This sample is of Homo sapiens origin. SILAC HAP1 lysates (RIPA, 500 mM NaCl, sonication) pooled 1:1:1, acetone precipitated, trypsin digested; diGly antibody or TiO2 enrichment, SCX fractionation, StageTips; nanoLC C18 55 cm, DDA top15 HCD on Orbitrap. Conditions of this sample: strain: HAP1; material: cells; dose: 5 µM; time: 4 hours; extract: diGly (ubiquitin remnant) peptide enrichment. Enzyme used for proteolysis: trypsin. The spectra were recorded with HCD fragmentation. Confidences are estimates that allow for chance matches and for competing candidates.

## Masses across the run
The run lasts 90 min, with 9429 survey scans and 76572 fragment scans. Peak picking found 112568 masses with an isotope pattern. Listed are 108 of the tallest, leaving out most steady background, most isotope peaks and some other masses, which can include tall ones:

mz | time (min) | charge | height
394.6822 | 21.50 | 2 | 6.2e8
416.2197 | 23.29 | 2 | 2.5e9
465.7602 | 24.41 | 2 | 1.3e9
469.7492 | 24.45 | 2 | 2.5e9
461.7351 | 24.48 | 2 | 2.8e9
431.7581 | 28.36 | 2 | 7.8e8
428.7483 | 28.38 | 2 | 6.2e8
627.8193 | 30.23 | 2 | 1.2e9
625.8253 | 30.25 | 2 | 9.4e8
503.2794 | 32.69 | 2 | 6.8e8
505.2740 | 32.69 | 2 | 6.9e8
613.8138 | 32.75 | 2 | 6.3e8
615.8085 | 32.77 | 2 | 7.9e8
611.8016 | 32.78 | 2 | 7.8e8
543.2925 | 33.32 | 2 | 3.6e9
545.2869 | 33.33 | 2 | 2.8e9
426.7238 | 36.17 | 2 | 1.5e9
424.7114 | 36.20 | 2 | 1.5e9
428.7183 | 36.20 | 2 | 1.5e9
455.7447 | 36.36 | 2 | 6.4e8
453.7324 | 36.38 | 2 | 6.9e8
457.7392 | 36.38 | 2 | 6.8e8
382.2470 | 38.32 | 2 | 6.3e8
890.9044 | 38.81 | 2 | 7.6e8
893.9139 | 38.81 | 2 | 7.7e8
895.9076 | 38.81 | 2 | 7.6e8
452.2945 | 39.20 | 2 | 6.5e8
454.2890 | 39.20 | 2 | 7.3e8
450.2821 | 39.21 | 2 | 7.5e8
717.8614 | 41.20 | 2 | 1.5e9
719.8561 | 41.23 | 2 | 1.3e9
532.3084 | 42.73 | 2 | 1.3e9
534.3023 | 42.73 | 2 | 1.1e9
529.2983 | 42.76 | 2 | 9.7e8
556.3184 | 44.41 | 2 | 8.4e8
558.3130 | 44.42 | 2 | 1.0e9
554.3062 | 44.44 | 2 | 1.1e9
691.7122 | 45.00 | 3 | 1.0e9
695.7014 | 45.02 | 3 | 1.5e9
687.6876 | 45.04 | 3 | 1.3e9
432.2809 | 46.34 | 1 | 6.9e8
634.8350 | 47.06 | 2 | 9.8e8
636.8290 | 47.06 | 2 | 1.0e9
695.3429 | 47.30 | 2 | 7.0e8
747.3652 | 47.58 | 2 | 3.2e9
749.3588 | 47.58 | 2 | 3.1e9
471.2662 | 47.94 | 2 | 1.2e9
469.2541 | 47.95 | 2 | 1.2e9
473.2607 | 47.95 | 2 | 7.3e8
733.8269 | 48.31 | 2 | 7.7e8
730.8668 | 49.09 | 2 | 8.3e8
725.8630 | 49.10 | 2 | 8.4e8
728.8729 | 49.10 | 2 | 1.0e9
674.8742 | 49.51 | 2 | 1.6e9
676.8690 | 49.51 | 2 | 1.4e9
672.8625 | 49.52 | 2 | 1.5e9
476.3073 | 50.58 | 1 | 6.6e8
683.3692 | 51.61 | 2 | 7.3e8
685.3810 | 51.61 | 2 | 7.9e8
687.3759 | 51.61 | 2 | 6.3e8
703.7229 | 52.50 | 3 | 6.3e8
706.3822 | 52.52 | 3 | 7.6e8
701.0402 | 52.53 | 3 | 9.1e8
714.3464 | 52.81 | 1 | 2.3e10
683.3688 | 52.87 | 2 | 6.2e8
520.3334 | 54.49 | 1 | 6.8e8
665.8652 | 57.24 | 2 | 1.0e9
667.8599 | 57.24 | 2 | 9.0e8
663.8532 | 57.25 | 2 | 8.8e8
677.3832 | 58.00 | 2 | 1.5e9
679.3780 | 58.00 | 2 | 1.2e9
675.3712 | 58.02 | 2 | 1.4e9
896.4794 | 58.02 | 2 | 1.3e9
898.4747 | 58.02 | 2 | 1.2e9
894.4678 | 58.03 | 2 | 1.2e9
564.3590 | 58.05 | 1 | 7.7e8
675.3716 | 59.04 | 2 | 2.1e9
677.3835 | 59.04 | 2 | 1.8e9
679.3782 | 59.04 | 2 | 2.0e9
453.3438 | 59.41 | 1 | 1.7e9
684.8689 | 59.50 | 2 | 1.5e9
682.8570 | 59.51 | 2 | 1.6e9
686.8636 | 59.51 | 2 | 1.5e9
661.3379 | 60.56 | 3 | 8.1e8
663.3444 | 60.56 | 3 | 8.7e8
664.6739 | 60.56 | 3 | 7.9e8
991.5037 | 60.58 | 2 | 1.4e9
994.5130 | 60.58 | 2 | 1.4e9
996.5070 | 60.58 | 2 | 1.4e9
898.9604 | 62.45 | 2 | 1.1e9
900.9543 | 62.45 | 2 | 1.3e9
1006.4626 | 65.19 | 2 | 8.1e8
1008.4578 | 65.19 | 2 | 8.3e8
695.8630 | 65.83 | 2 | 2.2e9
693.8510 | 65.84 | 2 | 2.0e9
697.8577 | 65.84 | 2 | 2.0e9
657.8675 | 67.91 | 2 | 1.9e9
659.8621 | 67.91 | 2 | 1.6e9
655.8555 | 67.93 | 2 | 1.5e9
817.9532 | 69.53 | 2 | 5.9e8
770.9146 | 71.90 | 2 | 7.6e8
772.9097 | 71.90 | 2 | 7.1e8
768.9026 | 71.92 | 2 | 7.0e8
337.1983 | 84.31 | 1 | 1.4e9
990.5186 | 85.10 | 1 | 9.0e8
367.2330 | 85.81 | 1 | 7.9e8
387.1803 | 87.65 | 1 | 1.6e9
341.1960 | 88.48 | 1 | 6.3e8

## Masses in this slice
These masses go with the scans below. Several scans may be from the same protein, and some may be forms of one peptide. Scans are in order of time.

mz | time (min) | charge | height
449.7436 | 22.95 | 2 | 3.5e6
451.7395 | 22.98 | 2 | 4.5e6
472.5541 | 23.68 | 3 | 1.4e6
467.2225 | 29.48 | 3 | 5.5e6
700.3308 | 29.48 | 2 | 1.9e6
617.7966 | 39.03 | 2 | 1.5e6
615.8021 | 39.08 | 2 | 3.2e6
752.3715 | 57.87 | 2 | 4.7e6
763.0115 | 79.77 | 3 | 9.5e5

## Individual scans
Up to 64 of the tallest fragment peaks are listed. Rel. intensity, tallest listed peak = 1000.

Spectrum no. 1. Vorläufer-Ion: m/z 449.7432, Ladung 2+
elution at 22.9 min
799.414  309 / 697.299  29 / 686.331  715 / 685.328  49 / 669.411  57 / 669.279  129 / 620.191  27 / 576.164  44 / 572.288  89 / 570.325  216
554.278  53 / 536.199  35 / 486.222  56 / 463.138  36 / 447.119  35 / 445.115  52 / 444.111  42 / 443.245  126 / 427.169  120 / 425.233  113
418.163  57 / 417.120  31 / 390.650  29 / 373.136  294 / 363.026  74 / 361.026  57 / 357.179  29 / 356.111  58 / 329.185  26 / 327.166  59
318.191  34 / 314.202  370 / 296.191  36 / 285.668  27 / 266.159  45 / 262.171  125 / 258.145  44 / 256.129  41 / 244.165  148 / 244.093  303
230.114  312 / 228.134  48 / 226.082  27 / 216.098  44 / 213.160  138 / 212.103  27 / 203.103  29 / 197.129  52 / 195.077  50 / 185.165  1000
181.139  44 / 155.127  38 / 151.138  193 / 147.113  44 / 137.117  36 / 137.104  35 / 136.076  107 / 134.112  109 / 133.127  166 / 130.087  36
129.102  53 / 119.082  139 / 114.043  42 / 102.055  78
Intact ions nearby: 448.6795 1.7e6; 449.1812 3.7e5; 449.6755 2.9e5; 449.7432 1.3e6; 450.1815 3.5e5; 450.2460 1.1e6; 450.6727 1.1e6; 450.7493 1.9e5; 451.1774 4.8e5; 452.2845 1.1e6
Top candidate: VINEEYK[Label:2H(4)] - near certain, 99%
Protein: Histone-binding protein RBBP4 (RBBP4, Q09028) (or a close relative)
Peak identities: {"102.06": "immonium E", "133.13": "y(1)-H2O", "134.11": "y(1)-NH3", "136.08": "immonium Y", "151.14": "y(1)", "185.17": "a(2)", "213.16": "b(2)", "216.10": "NE-CO internal", "226.08": "NE-H2O internal", "228.13": "IN internal", "244.09": "NE internal", "296.19": "y(2)-H2O", "314.20": "y(2)", "357.18": "INE internal", "373.14": "NEE internal", "425.23": "y(3)-H2O", "443.25": "y(3)", "486.22": "INEE internal", "536.20": "NEEY internal", "554.28": "y(4)-H2O", "572.29": "y(4)", "686.33": "y(5)", "799.41": "y(6)"}

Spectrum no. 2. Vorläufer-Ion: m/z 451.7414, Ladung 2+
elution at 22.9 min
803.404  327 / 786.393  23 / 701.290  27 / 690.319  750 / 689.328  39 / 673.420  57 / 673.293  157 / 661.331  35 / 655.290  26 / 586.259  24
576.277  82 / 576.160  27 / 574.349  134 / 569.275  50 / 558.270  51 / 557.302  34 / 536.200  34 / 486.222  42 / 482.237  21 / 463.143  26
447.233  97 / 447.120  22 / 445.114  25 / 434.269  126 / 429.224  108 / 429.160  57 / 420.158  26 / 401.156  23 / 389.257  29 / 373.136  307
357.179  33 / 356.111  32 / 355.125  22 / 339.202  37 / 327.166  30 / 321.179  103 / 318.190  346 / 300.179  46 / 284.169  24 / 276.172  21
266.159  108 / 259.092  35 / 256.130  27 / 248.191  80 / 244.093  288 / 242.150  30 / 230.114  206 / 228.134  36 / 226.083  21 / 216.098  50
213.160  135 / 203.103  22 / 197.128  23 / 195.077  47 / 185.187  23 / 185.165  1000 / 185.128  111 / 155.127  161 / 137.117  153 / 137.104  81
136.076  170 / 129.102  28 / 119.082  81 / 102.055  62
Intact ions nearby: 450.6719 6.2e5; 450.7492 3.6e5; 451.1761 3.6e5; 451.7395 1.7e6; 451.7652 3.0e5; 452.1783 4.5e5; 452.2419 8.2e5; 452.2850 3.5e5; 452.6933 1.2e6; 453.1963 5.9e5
Relative to scan 1, the neutral mass is about 4.00 Da heavier. Recurring here: that scan's b(2). Shifted by that mass: scan 1's y(2) to 318.19, y(3) to 447.23, y(4) to 576.28, y(5) to 690.32, y(6) to 803.40.
Top candidate: VINEEYK[Label:13C(6)15N(2)] - near certain, 99%
Protein: Histone-binding protein RBBP4 (RBBP4, Q09028) (or a close relative)
Peak identities: {"102.06": "immonium E", "136.08": "immonium Y", "137.12": "y(1)-H2O", "155.13": "y(1)", "185.17": "a(2)", "213.16": "b(2)", "216.10": "NE-CO internal", "226.08": "NE-H2O internal", "228.13": "IN internal", "244.09": "NE internal", "259.09": "EE internal", "300.18": "y(2)-H2O", "318.19": "y(2)", "355.13": "NEE-H2O internal", "357.18": "INE internal", "373.14": "NEE internal", "429.22": "y(3)-H2O", "447.23": "y(3)", "486.22": "INEE internal", "536.20": "NEEY internal", "558.27": "y(4)-H2O", "576.28": "y(4)", "673.29": "y(5)-NH3", "690.32": "y(5)", "803.40": "y(6)"}

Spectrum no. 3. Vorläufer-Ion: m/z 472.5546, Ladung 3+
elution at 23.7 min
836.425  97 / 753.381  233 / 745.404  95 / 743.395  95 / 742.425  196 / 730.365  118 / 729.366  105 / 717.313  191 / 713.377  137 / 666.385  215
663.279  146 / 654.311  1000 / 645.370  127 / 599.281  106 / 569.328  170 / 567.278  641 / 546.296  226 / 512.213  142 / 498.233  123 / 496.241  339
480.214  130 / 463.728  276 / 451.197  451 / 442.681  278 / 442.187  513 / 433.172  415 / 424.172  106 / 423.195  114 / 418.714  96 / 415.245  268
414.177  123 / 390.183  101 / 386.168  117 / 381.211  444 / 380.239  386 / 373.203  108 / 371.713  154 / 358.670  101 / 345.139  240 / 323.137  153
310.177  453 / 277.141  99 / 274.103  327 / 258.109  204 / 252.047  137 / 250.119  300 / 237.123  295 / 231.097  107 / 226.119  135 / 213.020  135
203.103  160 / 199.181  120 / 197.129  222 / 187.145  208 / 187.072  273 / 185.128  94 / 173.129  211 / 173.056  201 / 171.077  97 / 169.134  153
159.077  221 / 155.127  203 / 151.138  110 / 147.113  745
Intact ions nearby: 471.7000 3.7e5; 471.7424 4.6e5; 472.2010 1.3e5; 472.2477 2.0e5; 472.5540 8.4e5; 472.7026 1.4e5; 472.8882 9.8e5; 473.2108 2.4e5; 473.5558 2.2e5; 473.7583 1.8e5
Top candidate: DGTK[GG]M[Oxidation]VSADAYK - near certain, 99%
Protein: 2',3'-cyclic-nucleotide 3'-phosphodiesterase (CNP, P09543)
Peak identities: {"147.11": "y(1)", "173.06": "b(2)", "258.11": "ADA internal", "274.10": "b(3)", "310.18": "y(2)", "323.14": "b(5)-H2O(2+)", "345.14": "SADA internal", "381.21": "y(3)", "496.24": "y(4)", "498.23": "b(4)-H2O", "567.28": "y(5)", "599.28": "b(5)-CH4SO", "654.31": "y(6)", "663.28": "b(5)", "753.38": "y(7)"}

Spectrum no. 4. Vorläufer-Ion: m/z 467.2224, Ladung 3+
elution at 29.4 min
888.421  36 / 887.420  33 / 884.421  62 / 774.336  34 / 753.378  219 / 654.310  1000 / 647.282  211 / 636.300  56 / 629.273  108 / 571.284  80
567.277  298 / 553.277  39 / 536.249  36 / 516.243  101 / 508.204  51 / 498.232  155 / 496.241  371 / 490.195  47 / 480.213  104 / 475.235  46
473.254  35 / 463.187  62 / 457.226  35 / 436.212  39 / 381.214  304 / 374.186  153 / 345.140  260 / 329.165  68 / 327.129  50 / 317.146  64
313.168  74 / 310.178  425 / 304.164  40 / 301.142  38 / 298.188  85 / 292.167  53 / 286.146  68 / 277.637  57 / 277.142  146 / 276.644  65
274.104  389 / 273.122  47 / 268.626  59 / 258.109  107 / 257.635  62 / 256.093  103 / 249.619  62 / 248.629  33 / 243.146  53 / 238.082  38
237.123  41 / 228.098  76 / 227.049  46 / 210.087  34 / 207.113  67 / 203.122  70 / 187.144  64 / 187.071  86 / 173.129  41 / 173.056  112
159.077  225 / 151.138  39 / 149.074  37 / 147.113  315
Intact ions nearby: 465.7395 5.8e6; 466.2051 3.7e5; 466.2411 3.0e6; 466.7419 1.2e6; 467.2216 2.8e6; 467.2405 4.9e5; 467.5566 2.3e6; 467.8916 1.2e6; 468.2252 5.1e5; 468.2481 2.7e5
Relative to scan 3, the neutral mass is about 16.00 Da lighter. The peaks in common include that scan's b(3), y(1), y(2), y(3), y(4), y(5), y(6) and y(7). Moved by the same mass: scan 3's b(5) to 647.28.
Top candidate: DGTK[GG]MVSADAYK - near certain, 99%
Protein: 2',3'-cyclic-nucleotide 3'-phosphodiesterase (CNP, P09543)
Peak identities: {"147.11": "y(1)", "159.08": "GT internal", "173.06": "b(2)", "187.07": "AD internal", "249.62": "b(4)-H2O(2+)", "256.09": "b(3)-H2O", "258.11": "ADA internal", "274.10": "b(3)", "292.17": "y(2)-H2O", "310.18": "y(2)", "345.14": "SADA internal", "374.19": "K[GG]M internal", "381.21": "y(3)", "457.23": "TK[GG]M-H2O internal", "473.25": "K[GG]MV internal", "475.24": "TK[GG]M internal", "496.24": "y(4)", "498.23": "b(4)-H2O", "516.24": "b(4)", "567.28": "y(5)", "629.27": "b(5)-H2O", "636.30": "y(6)-H2O", "647.28": "b(5)", "654.31": "y(6)", "753.38": "y(7)", "884.42": "y(8)"}

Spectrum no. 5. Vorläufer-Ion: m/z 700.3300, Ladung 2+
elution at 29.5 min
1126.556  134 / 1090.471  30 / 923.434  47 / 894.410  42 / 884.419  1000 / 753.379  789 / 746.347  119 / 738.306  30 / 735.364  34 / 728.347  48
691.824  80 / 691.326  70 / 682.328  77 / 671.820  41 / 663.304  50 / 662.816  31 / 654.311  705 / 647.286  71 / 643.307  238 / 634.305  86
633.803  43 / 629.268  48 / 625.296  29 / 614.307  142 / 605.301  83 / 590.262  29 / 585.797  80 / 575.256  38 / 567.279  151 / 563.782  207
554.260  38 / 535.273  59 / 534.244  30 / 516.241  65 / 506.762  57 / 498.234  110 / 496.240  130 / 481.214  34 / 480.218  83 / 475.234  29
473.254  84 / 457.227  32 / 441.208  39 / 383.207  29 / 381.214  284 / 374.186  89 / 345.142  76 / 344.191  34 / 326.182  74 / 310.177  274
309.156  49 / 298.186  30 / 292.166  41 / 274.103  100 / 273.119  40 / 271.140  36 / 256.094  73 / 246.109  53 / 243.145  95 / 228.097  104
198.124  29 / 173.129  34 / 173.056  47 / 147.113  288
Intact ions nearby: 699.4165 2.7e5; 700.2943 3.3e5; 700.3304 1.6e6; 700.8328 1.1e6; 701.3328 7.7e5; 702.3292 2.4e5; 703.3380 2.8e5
The same neutral mass as scan 4, at another charge and at about the same time. Recurring here: that scan's y(1), y(2), y(3), y(4), y(5), y(6), y(7) and y(8).
Top candidate: DGTK[GG]MVSADAYK - near certain, 99%
Protein: 2',3'-cyclic-nucleotide 3'-phosphodiesterase (CNP, P09543)
Peak identities: {"147.11": "y(1)", "173.06": "b(2)", "246.11": "a(3)", "256.09": "b(3)-H2O", "274.10": "b(3)", "292.17": "y(2)-H2O", "310.18": "y(2)", "326.18": "TK[GG]-H2O internal", "344.19": "TK[GG] internal", "345.14": "SADA internal", "374.19": "K[GG]M internal", "381.21": "y(3)", "473.25": "K[GG]MV internal", "475.23": "TK[GG]M internal", "496.24": "y(4)", "498.23": "b(4)-H2O", "516.24": "b(4)", "563.78": "y(9)(2+)", "567.28": "y(5)", "605.30": "y(10)-H2O(2+)", "614.31": "y(10)(2+)", "629.27": "b(5)-H2O", "634.31": "y(11)-NH3(2+)", "647.29": "b(5)", "654.31": "y(6)", "691.33": "precursor-H2O(2+)", "691.82": "precursor-NH3(2+)", "728.35": "b(6)-H2O", "735.36": "y(7)-H2O", "746.35": "b(6)", "753.38": "y(7)", "884.42": "y(8)", "1126.56": "y(9)"}

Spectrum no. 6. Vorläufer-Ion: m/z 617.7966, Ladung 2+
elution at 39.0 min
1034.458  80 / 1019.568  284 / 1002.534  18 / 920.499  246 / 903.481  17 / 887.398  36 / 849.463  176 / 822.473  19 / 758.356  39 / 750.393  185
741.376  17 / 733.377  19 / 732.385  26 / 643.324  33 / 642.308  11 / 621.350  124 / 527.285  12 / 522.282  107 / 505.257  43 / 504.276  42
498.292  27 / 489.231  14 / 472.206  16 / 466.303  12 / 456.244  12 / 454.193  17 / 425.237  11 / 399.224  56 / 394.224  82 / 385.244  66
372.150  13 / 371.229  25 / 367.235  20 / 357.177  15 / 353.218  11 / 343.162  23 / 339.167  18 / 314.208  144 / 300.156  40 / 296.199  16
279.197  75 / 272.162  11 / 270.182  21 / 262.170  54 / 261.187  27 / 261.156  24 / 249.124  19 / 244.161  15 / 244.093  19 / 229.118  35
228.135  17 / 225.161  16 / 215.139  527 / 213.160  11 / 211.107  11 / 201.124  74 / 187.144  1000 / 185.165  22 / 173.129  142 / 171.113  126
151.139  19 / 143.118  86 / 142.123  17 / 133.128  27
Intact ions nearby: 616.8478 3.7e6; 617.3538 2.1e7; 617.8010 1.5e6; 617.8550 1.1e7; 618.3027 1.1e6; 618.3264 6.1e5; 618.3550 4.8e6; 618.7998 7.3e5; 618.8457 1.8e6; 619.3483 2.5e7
Top candidate: TVFEDTVEER[Label:13C(6)15N(4)] - toss-up, 45%
Protein: a variant or close relative of Histone-binding protein RBBP4 (RBBP4, Q09028), if the peptide is right
Peak identities: {"173.13": "a(2)", "201.12": "b(2)", "643.32": "y(5)", "758.36": "y(6)", "887.40": "y(7)", "1034.46": "y(8)"}

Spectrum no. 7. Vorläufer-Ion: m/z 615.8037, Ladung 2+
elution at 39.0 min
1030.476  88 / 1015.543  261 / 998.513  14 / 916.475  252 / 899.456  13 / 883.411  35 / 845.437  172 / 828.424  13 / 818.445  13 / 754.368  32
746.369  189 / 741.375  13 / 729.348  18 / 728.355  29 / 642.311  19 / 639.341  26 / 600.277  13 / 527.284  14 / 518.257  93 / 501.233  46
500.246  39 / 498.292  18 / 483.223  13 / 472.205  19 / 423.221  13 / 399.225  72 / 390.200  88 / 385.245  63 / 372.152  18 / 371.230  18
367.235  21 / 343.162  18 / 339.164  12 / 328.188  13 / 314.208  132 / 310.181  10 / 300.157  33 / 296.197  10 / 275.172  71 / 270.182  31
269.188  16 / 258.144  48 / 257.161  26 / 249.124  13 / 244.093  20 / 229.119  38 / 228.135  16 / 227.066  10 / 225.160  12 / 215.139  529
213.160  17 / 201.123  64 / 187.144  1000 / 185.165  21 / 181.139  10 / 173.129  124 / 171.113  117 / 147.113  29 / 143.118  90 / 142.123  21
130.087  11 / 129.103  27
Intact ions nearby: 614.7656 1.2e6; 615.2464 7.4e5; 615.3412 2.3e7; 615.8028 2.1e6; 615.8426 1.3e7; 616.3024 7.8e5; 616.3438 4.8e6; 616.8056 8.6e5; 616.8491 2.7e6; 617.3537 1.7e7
Top candidate: TVFEDTVEER[Label:13C(6)] - likely, 80%
Protein: a variant or close relative of Histone-binding protein RBBP4 (RBBP4, Q09028), if the peptide is right
Peak identities: {"173.13": "a(2)", "181.14": "y(1)", "201.12": "b(2)", "310.18": "y(2)", "639.34": "y(5)", "754.37": "y(6)", "883.41": "y(7)", "1030.48": "y(8)"}

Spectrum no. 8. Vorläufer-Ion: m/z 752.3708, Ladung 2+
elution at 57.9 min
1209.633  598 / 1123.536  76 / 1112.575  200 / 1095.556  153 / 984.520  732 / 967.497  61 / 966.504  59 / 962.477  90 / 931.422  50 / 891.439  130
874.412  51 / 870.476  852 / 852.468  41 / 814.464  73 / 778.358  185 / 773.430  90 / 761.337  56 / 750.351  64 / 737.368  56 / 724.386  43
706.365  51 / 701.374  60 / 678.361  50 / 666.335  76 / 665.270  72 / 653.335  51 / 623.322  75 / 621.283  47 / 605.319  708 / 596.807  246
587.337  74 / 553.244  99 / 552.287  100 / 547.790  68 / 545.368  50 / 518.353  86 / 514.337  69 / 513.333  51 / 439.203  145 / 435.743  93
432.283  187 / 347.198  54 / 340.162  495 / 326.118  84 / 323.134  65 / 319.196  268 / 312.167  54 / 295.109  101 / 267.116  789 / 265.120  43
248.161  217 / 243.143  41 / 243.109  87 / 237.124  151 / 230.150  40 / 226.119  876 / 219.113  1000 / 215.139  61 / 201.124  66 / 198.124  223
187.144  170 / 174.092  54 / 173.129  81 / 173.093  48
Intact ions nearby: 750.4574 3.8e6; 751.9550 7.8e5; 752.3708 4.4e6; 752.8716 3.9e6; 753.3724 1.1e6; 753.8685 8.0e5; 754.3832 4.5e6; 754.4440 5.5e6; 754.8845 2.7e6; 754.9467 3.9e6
Top candidate: YMPQNPC[+125.0477]IIATK - very likely, 90%
Protein: Histone-binding protein RBBP4 (RBBP4, Q09028)
Peak identities: {"173.09": "AT internal", "198.12": "PQ-CO internal", "226.12": "PQ internal", "230.15": "y(2)-H2O", "243.11": "QN internal", "248.16": "y(2)", "267.12": "a(2)", "295.11": "b(2)", "319.20": "y(3)", "326.12": "PC[+125.0477] internal", "340.16": "PQN internal", "432.28": "y(4)", "435.74": "y(7)(2+)", "439.20": "PC[+125.0477]I internal", "545.37": "y(5)", "547.79": "y(9)-H2O(2+)", "552.29": "PC[+125.0477]II internal", "553.24": "NPC[+125.0477]I internal", "596.81": "y(10)-NH3(2+)", "605.32": "y(10)(2+)", "623.32": "PC[+125.0477]IIA internal", "665.27": "PQNPC[+125.0477] internal", "773.43": "y(6)", "778.36": "PQNPC[+125.0477]I internal", "852.47": "y(7)-H2O", "870.48": "y(7)", "966.50": "y(8)-H2O", "967.50": "y(8)-NH3", "984.52": "y(8)", "1095.56": "y(9)-NH3", "1112.58": "y(9)", "1209.63": "y(10)"}

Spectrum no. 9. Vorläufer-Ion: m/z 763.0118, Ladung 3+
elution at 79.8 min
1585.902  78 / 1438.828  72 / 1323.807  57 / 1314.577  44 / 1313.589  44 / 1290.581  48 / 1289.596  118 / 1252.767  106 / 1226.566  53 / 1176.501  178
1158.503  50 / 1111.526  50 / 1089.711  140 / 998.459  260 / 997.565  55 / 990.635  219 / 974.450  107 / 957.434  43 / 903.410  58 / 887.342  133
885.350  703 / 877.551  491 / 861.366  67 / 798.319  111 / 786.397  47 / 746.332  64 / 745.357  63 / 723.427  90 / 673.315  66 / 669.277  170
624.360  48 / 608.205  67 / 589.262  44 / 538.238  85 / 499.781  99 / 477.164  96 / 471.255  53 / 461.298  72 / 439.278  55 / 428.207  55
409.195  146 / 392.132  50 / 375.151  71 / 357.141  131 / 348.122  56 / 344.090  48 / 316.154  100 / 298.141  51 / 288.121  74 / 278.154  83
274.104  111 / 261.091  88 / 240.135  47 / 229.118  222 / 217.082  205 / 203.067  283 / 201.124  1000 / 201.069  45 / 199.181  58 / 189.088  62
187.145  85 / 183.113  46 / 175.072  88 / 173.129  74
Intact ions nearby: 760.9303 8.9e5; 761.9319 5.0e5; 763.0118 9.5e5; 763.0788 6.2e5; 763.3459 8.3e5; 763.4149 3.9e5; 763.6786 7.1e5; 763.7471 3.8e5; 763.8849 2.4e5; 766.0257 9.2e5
Top candidate: SDATEK[GG]DLSDLISEMEMMK - near certain, 99%
Protein: Fibroblast growth factor receptor 1 (FGFR1, P11362)
Peak identities: {"173.13": "LS-CO internal", "175.07": "a(2)", "183.11": "LS-H2O internal", "189.09": "SE-CO internal", "201.12": "LS internal", "203.07": "b(2)", "217.08": "SE internal", "229.12": "DL internal", "261.09": "EM internal", "274.10": "b(3)", "278.15": "y(2)", "288.12": "DAT internal", "298.14": "DLS-H2O internal", "316.15": "DLS internal", "348.12": "SEM internal", "357.14": "b(4)-H2O", "375.15": "b(4)", "392.13": "MEM internal", "409.20": "y(3)", "471.26": "K[GG]DL internal", "477.16": "SEME internal", "538.24": "y(4)", "669.28": "y(5)", "745.36": "b(13)(2+)", "746.33": "b(6)", "798.32": "y(6)", "861.37": "b(7)", "885.35": "y(7)", "974.45": "b(8)", "998.46": "y(16)-H2O(2+)", "1111.53": "y(9)", "1158.50": "b(10)-H2O", "1176.50": "b(10)", "1226.57": "y(10)", "1289.60": "b(11)", "1313.59": "y(11)"}

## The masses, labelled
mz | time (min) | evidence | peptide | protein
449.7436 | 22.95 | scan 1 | VINEEYK[Label:2H(4)] | RBBP4 (or a close relative)
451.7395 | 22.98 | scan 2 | VINEEYK[Label:13C(6)15N(2)] | RBBP4 (or a close relative)
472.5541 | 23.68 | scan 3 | DGTK[GG]M[Oxidation]VSADAYK | CNP
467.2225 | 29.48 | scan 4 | DGTK[GG]MVSADAYK | CNP
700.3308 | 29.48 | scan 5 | DGTK[GG]MVSADAYK | CNP
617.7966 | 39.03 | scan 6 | TVFEDTVEER[Label:13C(6)15N(4)] (only a guess) | a variant or close relative of RBBP4, if the peptide is right
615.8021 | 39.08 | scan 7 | TVFEDTVEER[Label:13C(6)] (uncertain) | a variant or close relative of RBBP4, if the peptide is right
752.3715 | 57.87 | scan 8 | YMPQNPC[+125.0477]IIATK | RBBP4
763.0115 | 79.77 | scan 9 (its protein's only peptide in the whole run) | SDATEK[GG]DLSDLISEMEMMK | FGFR1 (rests on one peptide)

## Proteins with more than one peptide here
- Scans 1, 2 and 8: 2 peptides of Histone-binding protein RBBP4 (RBBP4, Q09028). These scans cover residues 16-22 and 132-143 of its 425 residues. 1 of the peptides could also come from a close relative. Scans 6 and 7 may belong here too.